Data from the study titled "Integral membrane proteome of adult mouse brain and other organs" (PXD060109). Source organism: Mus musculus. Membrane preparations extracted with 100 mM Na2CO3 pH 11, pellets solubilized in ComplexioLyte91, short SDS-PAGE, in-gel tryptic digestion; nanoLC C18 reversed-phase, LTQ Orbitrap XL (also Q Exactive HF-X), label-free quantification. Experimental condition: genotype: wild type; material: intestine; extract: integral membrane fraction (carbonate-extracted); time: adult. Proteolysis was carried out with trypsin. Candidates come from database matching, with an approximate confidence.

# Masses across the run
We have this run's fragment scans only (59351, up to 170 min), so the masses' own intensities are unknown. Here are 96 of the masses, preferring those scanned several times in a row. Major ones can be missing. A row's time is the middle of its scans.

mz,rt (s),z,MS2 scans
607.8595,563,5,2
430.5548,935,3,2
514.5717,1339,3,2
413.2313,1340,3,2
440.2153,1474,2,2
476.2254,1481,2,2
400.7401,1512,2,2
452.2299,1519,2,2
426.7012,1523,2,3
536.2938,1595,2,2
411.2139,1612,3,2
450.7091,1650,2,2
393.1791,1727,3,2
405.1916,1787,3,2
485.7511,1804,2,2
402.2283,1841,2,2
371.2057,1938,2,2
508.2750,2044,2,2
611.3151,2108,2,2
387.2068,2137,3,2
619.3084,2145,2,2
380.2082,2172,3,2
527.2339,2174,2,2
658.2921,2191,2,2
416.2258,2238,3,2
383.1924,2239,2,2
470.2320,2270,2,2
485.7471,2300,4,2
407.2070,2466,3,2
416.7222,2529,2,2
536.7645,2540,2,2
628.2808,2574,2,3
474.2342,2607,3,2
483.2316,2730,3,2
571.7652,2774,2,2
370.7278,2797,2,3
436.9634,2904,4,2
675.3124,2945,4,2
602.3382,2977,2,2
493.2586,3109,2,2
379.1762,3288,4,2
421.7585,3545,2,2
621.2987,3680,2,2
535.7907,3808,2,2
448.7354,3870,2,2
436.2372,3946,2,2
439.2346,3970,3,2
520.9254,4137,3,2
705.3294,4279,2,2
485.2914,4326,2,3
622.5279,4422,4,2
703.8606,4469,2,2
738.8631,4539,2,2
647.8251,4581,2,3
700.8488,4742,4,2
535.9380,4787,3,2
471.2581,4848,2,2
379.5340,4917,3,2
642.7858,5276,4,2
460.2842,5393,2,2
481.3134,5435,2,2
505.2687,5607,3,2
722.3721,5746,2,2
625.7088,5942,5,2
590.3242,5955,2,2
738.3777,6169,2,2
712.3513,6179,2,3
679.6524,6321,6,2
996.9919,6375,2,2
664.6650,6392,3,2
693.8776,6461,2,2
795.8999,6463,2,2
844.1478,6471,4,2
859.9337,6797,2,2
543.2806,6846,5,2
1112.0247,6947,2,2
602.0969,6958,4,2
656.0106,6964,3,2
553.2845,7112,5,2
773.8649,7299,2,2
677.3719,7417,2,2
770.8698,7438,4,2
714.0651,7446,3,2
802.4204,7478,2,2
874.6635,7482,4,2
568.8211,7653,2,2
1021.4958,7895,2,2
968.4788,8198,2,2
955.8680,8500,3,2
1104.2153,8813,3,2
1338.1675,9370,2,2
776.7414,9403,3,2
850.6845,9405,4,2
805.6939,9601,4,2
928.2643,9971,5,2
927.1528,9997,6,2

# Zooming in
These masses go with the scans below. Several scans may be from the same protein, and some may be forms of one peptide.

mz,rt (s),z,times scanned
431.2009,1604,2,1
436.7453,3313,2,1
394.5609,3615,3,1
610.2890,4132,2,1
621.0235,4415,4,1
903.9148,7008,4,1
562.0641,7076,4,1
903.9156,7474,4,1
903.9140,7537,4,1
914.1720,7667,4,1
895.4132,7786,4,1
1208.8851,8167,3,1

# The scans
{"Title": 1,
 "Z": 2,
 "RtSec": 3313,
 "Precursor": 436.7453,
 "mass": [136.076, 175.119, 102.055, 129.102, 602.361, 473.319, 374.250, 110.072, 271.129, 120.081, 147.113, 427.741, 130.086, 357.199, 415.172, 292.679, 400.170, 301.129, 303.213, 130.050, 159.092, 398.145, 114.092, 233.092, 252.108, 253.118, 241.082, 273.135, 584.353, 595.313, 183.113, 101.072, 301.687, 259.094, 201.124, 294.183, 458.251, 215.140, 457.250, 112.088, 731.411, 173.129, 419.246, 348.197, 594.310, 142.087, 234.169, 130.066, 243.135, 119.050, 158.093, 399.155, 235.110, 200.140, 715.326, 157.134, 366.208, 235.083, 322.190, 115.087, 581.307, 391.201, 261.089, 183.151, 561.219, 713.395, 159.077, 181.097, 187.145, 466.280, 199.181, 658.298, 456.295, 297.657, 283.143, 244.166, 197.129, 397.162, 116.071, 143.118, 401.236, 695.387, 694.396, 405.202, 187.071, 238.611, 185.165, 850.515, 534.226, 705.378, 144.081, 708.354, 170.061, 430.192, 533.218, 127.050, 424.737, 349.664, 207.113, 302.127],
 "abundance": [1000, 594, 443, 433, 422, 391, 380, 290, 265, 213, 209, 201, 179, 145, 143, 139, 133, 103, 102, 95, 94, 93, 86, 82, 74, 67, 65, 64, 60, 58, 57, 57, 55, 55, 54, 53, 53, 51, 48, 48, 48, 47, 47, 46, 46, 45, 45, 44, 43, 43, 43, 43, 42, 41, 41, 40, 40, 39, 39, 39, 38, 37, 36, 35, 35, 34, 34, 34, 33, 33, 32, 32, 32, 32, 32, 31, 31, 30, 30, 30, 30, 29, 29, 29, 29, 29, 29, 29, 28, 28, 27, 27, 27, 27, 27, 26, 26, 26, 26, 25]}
Candidate: [Formyl]-LEEVAKR [highly likely]
Source protein: Cytochrome b5 type B (Cyb5b, Q9CQX2)
Fragment matches: imm E at 102.055; imm R-NH3 at 112.088; a1 at 114.092; b1 at 142.087; y1-NH3 at 158.093; y1 at 175.119; a2 at 243.135; b2-H2O at 253.118; b2 at 271.129; y5-H2O²⁺ at 292.679; y5²⁺ at 301.687; y2 at 303.213; y6-H2O²⁺ at 357.199; y6²⁺ at 366.208; y3 at 374.250; b3 at 400.170; precursor-H2O²⁺ at 427.741; y4-NH3 at 456.295; y4 at 473.319; y5-H2O at 584.353; y5 at 602.361; y6-H2O at 713.395; y6 at 731.411

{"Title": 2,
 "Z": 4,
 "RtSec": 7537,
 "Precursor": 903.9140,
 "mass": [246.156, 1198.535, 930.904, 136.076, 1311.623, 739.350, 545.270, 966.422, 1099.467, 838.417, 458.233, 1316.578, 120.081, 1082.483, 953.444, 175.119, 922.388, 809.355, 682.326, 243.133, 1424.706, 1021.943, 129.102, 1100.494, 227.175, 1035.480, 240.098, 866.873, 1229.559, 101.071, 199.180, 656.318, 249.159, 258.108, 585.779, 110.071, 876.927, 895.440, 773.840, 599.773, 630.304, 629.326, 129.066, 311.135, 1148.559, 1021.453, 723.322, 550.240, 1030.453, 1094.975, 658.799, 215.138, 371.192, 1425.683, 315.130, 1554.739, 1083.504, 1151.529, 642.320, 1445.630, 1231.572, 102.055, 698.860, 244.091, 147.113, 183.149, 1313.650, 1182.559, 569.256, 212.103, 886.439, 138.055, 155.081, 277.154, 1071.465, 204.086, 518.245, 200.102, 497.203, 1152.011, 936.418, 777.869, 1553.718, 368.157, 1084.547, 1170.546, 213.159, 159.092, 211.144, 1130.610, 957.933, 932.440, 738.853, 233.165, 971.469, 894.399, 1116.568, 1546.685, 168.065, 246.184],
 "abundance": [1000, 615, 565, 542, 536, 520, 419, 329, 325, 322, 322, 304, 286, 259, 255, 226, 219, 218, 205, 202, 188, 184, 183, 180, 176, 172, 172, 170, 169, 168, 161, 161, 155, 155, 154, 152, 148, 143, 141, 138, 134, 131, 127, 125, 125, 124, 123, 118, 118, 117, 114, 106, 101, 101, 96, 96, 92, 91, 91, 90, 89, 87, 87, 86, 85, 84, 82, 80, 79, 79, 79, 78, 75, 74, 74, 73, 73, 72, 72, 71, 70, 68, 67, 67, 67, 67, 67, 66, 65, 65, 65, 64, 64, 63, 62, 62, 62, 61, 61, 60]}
Candidate: FLSEHP[Oxidation]GGEEVLLEQAGADATESFEDVGHSPDAR [more likely than not]
Source protein: Cytochrome b5 type B (Cyb5b, Q9CQX2), if the peptide is right
Fragment matches: imm Q at 101.071; imm E at 102.055; imm H at 110.071; imm F at 120.081; internal-AG at 129.066; y1 at 175.119; internal-LL-CO at 199.180; internal-QA at 200.102; internal-VL at 213.159; internal-LE-CO at 215.138; internal-LL at 227.175; a2 at 233.165; internal-EQ-H2O at 240.098; internal-LE at 243.133; internal-GGE at 244.091; y2 at 246.156; internal-EQ at 258.108; internal-AGAD at 315.130; internal-LEQ at 371.192; y4 at 458.233; y5 at 545.270; b10²⁺ at 550.240; b11²⁺ at 599.773; b12²⁺ at 656.318; y12²⁺ at 658.799; y6 at 682.326; y13²⁺ at 723.322; y7 at 739.350; y14²⁺ at 773.840; y15²⁺ at 809.355; y8 at 838.417; y16²⁺ at 866.873; b16²⁺ at 876.927; y18-NH3²⁺ at 922.388; y18²⁺ at 930.904; b18-NH3²⁺ at 932.440; y9-NH3 at 936.418; y9 at 953.444; y19²⁺ at 966.422; y20-H2O²⁺ at 1021.453; y20-NH3²⁺ at 1021.943; y20²⁺ at 1030.453; y10 at 1082.483; y21²⁺ at 1094.975; b10 at 1099.467; y22²⁺ at 1151.529; a11 at 1170.546; b11 at 1198.535; y11 at 1229.559; b12 at 1311.623; y12 at 1316.578; b13 at 1424.706; y13 at 1445.630; y14 at 1546.685

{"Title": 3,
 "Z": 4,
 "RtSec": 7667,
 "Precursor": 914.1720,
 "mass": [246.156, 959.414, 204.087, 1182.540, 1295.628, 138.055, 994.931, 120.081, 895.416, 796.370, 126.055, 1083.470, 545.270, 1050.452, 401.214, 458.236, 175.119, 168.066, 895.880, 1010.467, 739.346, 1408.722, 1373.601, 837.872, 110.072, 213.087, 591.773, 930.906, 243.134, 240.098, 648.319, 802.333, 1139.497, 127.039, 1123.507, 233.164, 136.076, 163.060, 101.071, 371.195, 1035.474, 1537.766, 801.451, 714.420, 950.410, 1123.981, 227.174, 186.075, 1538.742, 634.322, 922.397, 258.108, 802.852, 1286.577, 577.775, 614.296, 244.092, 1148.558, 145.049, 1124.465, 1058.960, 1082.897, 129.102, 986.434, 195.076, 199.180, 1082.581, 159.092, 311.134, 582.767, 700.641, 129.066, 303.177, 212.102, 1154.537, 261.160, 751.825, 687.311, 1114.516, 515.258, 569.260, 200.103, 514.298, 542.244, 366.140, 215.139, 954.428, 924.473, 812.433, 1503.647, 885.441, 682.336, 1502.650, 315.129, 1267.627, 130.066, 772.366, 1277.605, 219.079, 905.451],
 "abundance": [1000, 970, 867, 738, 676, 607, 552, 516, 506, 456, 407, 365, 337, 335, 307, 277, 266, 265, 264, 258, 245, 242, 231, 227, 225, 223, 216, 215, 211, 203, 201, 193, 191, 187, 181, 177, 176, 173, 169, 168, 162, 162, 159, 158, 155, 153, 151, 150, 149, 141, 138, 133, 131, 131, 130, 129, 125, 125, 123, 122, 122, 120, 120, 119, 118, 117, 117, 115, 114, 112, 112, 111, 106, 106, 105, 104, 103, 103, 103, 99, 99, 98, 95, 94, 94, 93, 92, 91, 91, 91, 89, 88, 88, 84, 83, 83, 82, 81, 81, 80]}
Candidate: FLSEHPGGEEVLLEQAGADATESFEDVGH[Carbamidomethyl]SPDAR [more likely than not]
Source protein: Cytochrome b5 type B (Cyb5b, Q9CQX2), if the peptide is right
Fragment matches: imm Q at 101.071; imm H at 110.072; imm F at 120.081; internal-AG at 129.066; y1 at 175.119; internal-LL-CO at 199.180; internal-QA at 200.103; internal-PGG at 212.102; internal-PD at 213.087; internal-LE-CO at 215.139; internal-LL at 227.174; a2 at 233.164; internal-EQ-H2O at 240.098; internal-LE at 243.134; internal-GGE at 244.092; y2 at 246.156; internal-EQ at 258.108; b2 at 261.160; internal-AGAD at 315.129; internal-LEQ at 371.195; y4 at 458.236; b10²⁺ at 542.244; y5 at 545.270; internal-PGGEEV at 569.260; b11-H2O²⁺ at 582.767; b11²⁺ at 591.773; b5 at 614.296; b12²⁺ at 648.319; y12²⁺ at 687.311; y6 at 739.346; y13²⁺ at 751.825; y7 at 796.370; y15²⁺ at 837.872; y17-NH3²⁺ at 922.397; y17²⁺ at 930.906; y18-H2O²⁺ at 950.410; b9 at 954.428; y18²⁺ at 959.414; y19-NH3²⁺ at 986.434; y19²⁺ at 994.931; y9 at 1010.467; y20-NH3²⁺ at 1050.452; y20²⁺ at 1058.960; b10 at 1083.470; y10 at 1139.497; b11 at 1182.540; a12 at 1267.627; b12-H2O at 1277.605; y11 at 1286.577; b12 at 1295.628; y12 at 1373.601; b13 at 1408.722; y13 at 1502.650; y13+i at 1503.647; b14 at 1537.766

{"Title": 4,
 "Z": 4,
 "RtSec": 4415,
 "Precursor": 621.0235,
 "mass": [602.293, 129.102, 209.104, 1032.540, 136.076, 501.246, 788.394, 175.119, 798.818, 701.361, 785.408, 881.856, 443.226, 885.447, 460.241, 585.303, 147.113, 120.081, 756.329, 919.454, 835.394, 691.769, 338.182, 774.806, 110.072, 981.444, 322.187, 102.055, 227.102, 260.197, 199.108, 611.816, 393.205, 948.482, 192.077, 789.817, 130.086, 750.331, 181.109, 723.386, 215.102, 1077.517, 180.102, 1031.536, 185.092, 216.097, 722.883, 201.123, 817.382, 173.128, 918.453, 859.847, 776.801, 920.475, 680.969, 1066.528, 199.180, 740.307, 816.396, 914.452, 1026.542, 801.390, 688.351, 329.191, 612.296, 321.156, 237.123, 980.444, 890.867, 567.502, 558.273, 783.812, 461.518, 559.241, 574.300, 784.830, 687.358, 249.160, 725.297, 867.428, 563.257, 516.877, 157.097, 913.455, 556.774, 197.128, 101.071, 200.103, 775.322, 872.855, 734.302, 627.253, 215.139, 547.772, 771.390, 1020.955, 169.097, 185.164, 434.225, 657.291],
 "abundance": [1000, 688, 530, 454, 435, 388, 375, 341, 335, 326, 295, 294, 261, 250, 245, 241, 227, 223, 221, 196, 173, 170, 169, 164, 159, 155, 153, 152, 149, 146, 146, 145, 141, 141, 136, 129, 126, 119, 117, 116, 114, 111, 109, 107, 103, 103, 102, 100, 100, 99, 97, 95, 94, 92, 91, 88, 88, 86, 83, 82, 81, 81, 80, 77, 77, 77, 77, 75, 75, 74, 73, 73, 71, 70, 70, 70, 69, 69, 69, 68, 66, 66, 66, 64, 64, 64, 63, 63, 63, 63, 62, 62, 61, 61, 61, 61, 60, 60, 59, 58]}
Candidate: AT[Phospho]PEASGSGEKVEGSEPSVTYYR [less likely]; else ATPEAS[Phospho]GSGEKVEGSEPSVTYYR [less likely]; else ATPEASGS[Phospho]GEKVEGSEPSVTYYR [less likely]; else ATPEASGSGEKVEGS[Phospho]EPSVTYYR [less likely]
The fragments leave the site open.
Source protein: Cytochrome b5 type B (Cyb5b, Q9CQX2)
Fragment matches (best match): imm E at 102.055; imm Y at 136.076; y1 at 175.119; internal-ASG at 216.097; y2-NH3 at 321.156; y2 at 338.182; y7-H2O²⁺ at 434.225; y7²⁺ at 443.226; y3 at 501.246; y4 at 602.293; y5 at 701.361; b15-H2O²⁺ at 725.297; b15²⁺ at 734.302; y6 at 788.394; b16-H2O²⁺ at 789.817; b16²⁺ at 798.818; y7-H2O at 867.428; b18-H2O²⁺ at 881.856; y7 at 885.447; b18²⁺ at 890.867

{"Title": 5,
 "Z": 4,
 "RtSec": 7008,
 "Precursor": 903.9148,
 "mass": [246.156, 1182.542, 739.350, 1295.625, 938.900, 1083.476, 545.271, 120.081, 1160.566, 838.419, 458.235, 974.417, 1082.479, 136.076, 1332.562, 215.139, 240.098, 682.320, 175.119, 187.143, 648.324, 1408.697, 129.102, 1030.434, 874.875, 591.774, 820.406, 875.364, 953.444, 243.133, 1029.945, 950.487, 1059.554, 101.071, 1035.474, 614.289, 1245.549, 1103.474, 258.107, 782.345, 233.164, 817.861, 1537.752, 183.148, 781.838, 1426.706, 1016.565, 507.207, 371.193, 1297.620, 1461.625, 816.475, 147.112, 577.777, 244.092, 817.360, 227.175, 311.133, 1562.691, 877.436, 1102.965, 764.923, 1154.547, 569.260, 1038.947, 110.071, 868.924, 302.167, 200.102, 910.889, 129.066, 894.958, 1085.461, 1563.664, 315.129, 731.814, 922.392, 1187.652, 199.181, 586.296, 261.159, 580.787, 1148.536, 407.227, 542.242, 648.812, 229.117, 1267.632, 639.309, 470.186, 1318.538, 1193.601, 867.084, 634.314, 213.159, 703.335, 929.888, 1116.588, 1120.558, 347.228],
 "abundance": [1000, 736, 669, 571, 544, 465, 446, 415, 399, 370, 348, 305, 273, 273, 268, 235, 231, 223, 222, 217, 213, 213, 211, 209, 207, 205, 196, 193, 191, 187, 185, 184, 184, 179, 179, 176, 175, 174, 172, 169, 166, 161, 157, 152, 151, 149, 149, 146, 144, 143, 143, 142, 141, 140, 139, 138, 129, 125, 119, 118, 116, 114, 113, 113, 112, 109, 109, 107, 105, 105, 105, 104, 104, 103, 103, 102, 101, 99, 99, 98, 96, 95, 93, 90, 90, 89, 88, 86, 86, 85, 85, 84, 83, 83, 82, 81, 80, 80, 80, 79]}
Candidate: none found

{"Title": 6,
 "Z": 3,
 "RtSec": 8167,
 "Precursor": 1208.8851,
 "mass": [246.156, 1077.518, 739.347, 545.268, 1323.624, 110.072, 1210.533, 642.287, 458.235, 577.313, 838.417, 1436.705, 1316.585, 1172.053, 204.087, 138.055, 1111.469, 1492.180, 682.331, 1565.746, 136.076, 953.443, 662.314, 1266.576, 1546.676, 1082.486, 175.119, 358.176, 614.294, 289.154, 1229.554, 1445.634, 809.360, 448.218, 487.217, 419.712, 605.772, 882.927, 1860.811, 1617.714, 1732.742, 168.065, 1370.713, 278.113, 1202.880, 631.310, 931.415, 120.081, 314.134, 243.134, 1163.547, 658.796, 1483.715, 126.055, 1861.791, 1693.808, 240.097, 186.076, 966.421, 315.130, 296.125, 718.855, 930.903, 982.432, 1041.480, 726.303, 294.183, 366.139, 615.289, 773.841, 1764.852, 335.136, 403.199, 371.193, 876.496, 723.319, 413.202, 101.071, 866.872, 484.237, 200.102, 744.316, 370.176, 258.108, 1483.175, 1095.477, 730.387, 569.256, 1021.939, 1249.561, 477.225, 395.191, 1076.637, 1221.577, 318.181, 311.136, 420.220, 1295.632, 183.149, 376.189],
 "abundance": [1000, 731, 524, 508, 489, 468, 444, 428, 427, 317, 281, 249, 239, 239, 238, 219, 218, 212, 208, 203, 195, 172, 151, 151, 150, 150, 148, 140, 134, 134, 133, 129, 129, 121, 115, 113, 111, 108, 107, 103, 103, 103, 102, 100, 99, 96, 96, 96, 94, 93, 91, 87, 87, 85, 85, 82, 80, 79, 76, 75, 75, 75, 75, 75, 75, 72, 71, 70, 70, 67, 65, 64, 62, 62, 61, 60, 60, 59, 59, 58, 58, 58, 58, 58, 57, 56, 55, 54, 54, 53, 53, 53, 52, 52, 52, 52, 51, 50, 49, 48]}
Candidate: [Formyl]-FLSEHPGGEEVLLEQAGADATESFEDVGHSPDAR [about even]; else FLS[Formyl]EHPGGEEVLLEQAGADATESFEDVGHSPDAR [less likely]
The fragments leave the site open.
Source protein: Cytochrome b5 type B (Cyb5b, Q9CQX2), if the peptide is right
Fragment matches (best match): imm Q at 101.071; imm H at 110.072; imm F at 120.081; y1 at 175.119; internal-QA at 200.102; internal-EQ-H2O at 240.097; internal-LE at 243.134; y2 at 246.156; internal-EQ at 258.108; b2 at 289.154; internal-AGAD at 315.130; b3-H2O at 358.176; b6²⁺ at 370.176; internal-LEQ at 371.193; b3 at 376.189; y8²⁺ at 419.712; y4 at 458.235; y9²⁺ at 477.225; b4-H2O at 487.217; y5 at 545.268; internal-PGGEEV at 569.256; b11²⁺ at 605.772; a5 at 614.294; b5 at 642.287; y12²⁺ at 658.796; b12²⁺ at 662.314; y6 at 682.331; b13²⁺ at 718.855; y13²⁺ at 723.319; b6 at 739.347; y14²⁺ at 773.841; y15²⁺ at 809.360; y8 at 838.417; y16²⁺ at 866.872; b16²⁺ at 882.927; y18²⁺ at 930.903; y9 at 953.443; y19²⁺ at 966.421; b9 at 982.432; y20-NH3²⁺ at 1021.939; y10 at 1082.486; b10 at 1111.469; precursor-H2O³⁺ at 1202.880; b11 at 1210.533; y11 at 1229.554; a12 at 1295.632; y12 at 1316.585; b12 at 1323.624; b13 at 1436.705; y13 at 1445.634; y29-H2O²⁺ at 1483.175; y29²⁺ at 1492.180; y14 at 1546.676; b14 at 1565.746; y15 at 1617.714; b15 at 1693.808; y16 at 1732.742; b16 at 1764.852; y18 at 1860.811

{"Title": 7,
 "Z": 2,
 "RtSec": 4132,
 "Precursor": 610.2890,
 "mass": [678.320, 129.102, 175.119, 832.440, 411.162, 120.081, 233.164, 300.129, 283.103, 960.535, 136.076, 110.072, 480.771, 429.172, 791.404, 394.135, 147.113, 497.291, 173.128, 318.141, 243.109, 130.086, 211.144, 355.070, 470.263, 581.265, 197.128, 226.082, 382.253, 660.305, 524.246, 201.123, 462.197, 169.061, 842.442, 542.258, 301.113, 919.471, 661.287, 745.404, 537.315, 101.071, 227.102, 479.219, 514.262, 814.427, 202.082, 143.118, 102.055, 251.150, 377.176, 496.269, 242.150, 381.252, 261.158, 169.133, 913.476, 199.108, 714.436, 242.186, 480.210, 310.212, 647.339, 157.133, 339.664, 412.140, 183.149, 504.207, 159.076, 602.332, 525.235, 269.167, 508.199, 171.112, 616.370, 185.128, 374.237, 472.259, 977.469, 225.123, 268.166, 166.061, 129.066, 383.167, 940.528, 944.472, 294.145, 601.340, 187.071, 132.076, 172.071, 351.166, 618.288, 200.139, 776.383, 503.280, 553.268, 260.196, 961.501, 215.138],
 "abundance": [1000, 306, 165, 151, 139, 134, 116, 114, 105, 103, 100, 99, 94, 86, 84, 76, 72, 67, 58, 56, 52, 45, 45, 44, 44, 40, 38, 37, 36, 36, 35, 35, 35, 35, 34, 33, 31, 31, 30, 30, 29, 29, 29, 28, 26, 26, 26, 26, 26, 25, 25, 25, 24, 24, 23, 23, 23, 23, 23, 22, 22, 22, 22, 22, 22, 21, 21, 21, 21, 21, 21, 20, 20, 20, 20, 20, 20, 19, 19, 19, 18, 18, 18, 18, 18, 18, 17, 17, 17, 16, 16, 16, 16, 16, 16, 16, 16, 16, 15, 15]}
Candidate: EGNQIPGFSDR [almost certain]
Source protein: Rab-like protein 3 (Rabl3, Q9D4V7)
Fragment matches: imm Q at 101.071; a1 at 102.055; imm F at 120.081; a2 at 159.076; b2-H2O at 169.061; internal-GN at 172.071; y1 at 175.119; internal-IP-CO at 183.149; b2 at 187.071; internal-IP at 211.144; internal-QI at 242.150; internal-NQ at 243.109; internal-IPG at 268.166; b3-H2O at 283.103; internal-GNQ at 300.129; b3 at 301.113; y6²⁺ at 339.664; y3 at 377.176; b4-H2O at 411.162; b4-NH3 at 412.140; b4 at 429.172; internal-PGFSD at 504.207; a5 at 514.262; y4 at 524.246; b5-NH3 at 525.235; b5 at 542.258; y5 at 581.265; y6-H2O at 660.305; y6-NH3 at 661.287; y6 at 678.320; y7 at 791.404; y8 at 919.471
Probably co-isolated: FLKSELENIK, 2+, precursor 610.85. Ions: y1 at 147.113; y2 at 260.196; b2 at 261.158; y3 at 374.237; y4 at 503.280; y5 at 616.370; y6 at 745.404; y7 at 832.440; y8 at 960.535; b8 at 961.501

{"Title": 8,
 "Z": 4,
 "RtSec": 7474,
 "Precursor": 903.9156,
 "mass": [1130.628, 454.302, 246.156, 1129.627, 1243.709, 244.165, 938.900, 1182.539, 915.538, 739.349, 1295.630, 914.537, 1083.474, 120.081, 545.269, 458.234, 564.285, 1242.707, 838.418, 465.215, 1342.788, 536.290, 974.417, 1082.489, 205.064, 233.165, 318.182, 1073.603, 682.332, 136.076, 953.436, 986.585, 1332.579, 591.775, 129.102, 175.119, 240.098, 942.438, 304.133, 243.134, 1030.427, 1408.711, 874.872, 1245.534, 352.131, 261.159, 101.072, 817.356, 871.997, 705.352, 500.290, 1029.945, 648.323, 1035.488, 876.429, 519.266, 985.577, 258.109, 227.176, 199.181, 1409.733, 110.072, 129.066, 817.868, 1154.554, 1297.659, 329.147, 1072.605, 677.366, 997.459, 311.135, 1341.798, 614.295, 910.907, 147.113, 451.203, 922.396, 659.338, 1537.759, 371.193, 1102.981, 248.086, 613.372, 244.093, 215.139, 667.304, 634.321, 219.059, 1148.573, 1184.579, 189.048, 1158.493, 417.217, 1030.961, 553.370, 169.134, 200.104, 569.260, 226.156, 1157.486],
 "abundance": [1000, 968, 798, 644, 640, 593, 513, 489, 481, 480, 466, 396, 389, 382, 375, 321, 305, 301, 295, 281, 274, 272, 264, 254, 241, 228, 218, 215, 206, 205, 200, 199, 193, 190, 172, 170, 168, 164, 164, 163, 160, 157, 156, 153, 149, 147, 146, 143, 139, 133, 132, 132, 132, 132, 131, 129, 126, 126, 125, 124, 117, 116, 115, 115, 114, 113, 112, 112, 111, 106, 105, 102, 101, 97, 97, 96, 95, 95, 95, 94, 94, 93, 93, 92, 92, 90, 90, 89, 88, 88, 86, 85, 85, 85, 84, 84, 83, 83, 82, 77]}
Candidate: unknown

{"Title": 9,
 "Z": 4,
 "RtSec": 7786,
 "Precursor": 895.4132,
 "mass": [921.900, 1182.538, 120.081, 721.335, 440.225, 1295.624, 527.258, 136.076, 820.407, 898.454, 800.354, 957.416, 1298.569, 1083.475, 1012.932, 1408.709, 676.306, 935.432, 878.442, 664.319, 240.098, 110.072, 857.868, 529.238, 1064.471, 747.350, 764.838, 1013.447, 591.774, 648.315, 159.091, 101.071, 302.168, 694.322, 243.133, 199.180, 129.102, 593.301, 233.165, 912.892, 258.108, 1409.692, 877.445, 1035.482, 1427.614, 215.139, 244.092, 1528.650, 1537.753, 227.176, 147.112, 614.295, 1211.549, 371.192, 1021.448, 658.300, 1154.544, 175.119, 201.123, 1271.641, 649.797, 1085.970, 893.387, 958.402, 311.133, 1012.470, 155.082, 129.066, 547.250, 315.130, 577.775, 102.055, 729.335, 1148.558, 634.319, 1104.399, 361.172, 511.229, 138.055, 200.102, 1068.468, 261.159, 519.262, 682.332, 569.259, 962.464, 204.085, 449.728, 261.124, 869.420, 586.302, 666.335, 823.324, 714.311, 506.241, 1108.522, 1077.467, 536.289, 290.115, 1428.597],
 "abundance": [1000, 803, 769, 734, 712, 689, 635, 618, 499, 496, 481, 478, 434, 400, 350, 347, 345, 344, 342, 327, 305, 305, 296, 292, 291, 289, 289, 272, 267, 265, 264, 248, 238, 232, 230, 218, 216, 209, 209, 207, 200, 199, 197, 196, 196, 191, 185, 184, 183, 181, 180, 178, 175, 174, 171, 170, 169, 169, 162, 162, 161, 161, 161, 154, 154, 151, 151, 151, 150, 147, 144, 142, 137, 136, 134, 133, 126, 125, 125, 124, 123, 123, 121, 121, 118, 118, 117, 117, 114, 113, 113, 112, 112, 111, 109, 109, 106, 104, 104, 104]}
Candidate: FLSEHPGGEEVLLEQAGADATESFEDVGHSPD[Dehydrated]AR [highly likely]
Source protein: Cytochrome b5 type B (Cyb5b, Q9CQX2)
Fragment matches: imm Q at 101.071; imm E at 102.055; imm H at 110.072; imm F at 120.081; internal-AG at 129.066; internal-PG at 155.082; y1 at 175.119; internal-LL-CO at 199.180; internal-QA at 200.102; internal-LS at 201.123; internal-LE-CO at 215.139; internal-LL at 227.176; a2 at 233.165; internal-EQ-H2O at 240.098; internal-LE at 243.133; internal-GGE at 244.092; internal-EQ at 258.108; b2 at 261.159; internal-AGAD at 315.130; y7²⁺ at 361.172; internal-LEQ at 371.192; y4 at 440.225; y5 at 527.258; internal-PGGEEV at 569.259; a5 at 586.302; b11²⁺ at 591.774; b5 at 614.295; b12²⁺ at 648.315; y12²⁺ at 649.797; y6 at 664.319; y13²⁺ at 714.311; y7 at 721.335; y14²⁺ at 764.838; y15²⁺ at 800.354; y8 at 820.407; y16²⁺ at 857.868; y17²⁺ at 893.387; y18-H2O²⁺ at 912.892; y18²⁺ at 921.900; y9 at 935.432; y19²⁺ at 957.416; y20-NH3²⁺ at 1012.932; y20²⁺ at 1021.448; y10 at 1064.471; y21-NH3²⁺ at 1077.467; b10 at 1083.475; y21²⁺ at 1085.970; a11 at 1154.544; b11 at 1182.538; y11 at 1211.549; b12 at 1295.624; y12 at 1298.569; b13 at 1408.709; y13 at 1427.614; y14 at 1528.650; b14 at 1537.753

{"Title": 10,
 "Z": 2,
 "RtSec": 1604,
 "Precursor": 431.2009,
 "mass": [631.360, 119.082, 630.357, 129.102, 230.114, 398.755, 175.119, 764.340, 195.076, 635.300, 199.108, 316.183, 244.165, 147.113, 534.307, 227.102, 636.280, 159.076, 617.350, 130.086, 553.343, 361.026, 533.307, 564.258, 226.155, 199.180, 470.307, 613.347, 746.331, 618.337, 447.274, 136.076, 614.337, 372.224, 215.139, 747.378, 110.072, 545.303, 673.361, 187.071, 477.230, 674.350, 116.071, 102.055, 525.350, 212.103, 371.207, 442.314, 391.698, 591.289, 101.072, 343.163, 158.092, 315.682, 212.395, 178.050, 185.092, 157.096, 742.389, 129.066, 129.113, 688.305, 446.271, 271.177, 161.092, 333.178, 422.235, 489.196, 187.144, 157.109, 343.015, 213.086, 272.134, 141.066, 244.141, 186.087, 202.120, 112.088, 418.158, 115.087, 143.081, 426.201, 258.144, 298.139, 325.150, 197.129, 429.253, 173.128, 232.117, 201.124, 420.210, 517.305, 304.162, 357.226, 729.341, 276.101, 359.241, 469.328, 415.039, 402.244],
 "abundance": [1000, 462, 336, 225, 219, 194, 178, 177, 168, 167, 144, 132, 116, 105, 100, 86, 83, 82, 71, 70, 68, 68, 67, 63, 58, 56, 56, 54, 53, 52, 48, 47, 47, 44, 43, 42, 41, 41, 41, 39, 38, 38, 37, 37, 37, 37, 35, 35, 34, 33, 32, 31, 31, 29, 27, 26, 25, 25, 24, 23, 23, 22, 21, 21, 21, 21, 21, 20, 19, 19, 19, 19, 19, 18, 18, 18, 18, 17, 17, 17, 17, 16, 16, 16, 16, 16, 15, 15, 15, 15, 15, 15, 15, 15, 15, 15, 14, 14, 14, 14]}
Candidate: PEASGSGEK [almost certain]
Source protein: Cytochrome b5 type B (Cyb5b, Q9CQX2)
Fragment matches: imm E at 102.055; y1-H2O at 129.102; y1-NH3 at 130.086; y1 at 147.113; a2 at 199.108; b2 at 227.102; y5-H2O²⁺ at 230.114; y2-H2O at 258.144; b3 at 298.139; y3 at 333.178; y4 at 420.210; y5 at 477.230; y6 at 564.258; y7 at 635.300; y8-H2O at 746.331; y8 at 764.340

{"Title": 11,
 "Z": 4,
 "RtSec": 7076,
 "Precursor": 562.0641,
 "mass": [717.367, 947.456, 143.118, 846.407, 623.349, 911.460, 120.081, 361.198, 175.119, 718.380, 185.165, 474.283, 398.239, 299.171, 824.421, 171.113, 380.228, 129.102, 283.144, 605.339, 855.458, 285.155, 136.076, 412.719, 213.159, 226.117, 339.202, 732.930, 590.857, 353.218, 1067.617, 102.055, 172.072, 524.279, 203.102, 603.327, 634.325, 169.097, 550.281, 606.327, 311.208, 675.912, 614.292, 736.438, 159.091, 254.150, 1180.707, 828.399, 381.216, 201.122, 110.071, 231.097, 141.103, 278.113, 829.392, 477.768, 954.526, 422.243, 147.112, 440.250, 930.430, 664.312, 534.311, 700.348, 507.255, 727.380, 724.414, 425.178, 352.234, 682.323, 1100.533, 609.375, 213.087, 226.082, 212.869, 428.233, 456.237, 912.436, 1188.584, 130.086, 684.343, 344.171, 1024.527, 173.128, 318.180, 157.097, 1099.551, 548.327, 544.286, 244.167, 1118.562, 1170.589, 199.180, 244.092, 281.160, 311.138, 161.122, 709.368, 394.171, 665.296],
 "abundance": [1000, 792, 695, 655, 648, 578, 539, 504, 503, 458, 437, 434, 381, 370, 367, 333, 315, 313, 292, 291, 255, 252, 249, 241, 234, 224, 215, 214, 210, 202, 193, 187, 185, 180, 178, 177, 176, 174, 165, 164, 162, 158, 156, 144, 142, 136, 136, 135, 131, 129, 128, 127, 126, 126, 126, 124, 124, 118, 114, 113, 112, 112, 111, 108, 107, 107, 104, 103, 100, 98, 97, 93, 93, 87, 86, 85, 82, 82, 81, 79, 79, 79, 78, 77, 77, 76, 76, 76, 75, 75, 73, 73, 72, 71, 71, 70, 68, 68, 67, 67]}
Candidate: AVFYNSVNGIILVHDLTNKK [almost certain]
Source protein: Rab-like protein 3 (Rabl3, Q9D4V7)
Fragment matches: imm H at 110.071; imm F at 120.081; y1-H2O at 129.102; y1-NH3 at 130.086; imm Y at 136.076; a2 at 143.118; y1 at 147.112; b2 at 171.113; internal-NGI at 285.155; b3 at 318.180; internal-FYN at 425.178; y7²⁺ at 428.233; y8²⁺ at 477.768; y9²⁺ at 534.311; y10²⁺ at 590.857; b6-H2O at 664.312; b6-NH3 at 665.296; y12²⁺ at 675.912; b6 at 682.323; y13-NH3²⁺ at 724.414; y13²⁺ at 732.930; y7 at 855.458; y8 at 954.526; y9 at 1067.617; y10 at 1180.707
Probably co-isolated: QGIVPAGLTENELWR, 3+, precursor 561.63. Ions: y1 at 175.119; b3 at 299.171; y2 at 361.198; b4 at 398.239; y3 at 474.283; y4 at 603.327; b7 at 623.349; y5 at 717.367; b8 at 736.438; y6 at 846.407; y7 at 947.456

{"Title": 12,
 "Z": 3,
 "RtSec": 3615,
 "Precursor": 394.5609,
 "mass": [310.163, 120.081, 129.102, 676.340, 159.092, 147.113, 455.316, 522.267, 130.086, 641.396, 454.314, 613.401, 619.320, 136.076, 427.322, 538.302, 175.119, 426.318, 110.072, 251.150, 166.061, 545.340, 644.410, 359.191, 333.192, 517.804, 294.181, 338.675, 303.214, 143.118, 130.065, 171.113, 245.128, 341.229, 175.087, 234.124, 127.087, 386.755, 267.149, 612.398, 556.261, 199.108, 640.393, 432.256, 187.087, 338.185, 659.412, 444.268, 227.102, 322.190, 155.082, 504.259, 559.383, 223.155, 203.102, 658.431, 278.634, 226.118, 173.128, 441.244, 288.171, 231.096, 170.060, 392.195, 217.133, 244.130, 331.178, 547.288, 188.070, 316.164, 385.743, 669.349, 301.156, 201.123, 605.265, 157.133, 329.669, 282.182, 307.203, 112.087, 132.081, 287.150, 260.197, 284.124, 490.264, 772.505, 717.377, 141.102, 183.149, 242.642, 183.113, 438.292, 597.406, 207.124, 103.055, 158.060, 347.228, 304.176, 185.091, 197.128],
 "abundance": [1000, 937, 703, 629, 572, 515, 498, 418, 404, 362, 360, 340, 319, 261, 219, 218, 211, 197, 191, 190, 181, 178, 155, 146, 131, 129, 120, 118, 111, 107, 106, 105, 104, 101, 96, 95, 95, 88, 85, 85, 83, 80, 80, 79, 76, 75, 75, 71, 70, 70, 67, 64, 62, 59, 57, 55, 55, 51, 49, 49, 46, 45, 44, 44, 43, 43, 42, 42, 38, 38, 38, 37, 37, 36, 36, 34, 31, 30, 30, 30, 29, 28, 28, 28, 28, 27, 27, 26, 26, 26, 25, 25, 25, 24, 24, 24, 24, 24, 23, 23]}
Candidate: FFDKVIEKR [almost certain]
Source protein: Rab-like protein 3 (Rabl3, Q9D4V7)
Fragment matches: imm R-NH3 at 112.087; imm F at 120.081; y1 at 175.119; a2 at 267.149; y2 at 303.214; b5-H2O²⁺ at 310.163; y6²⁺ at 386.755; y3 at 432.256; y7²⁺ at 444.268; internal-FDKV at 490.264; y8²⁺ at 517.804; y4 at 545.340; b5-H2O at 619.320; y5 at 644.410; y6 at 772.505

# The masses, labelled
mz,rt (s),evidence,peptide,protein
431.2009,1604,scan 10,PEASGSGEK,Cyb5b
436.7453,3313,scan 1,[Formyl]-LEEVAKR,Cyb5b
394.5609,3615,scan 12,FFDKVIEKR,Rabl3
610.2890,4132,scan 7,EGNQIPGFSDR,Rabl3
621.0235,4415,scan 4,AT[Phospho]PEASGSGEKVEGSEPSVTYYR (site uncertain),Cyb5b
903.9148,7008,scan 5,unknown,-
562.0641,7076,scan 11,AVFYNSVNGIILVHDLTNKK,Rabl3
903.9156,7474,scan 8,unknown,-
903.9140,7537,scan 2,FLSEHP[Oxidation]GGEEVLLEQAGADATESFEDVGHSPDAR (uncertain),"Cyb5b, if the peptide is right"
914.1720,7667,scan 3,FLSEHPGGEEVLLEQAGADATESFEDVGH[Carbamidomethyl]SPDAR (uncertain),"Cyb5b, if the peptide is right"
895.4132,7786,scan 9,FLSEHPGGEEVLLEQAGADATESFEDVGHSPD[Dehydrated]AR,Cyb5b
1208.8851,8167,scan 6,[Formyl]-FLSEHPGGEEVLLEQAGADATESFEDVGHSPDAR (only a guess),"Cyb5b, if the peptide is right"

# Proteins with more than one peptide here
- Scans 1, 4, 9 and 10: 4 peptides of Cytochrome b5 type B (Cyb5b, Q9CQX2). These scans cover residues 2-31 and 51-84 of its 146 residues. Scans 2, 3 and 6 may belong here too.
- Scans 7, 11 and 12: 3 peptides of Rab-like protein 3 (Rabl3, Q9D4V7). These scans cover residues 82-101, 199-207 and 212-222 of its 236 residues.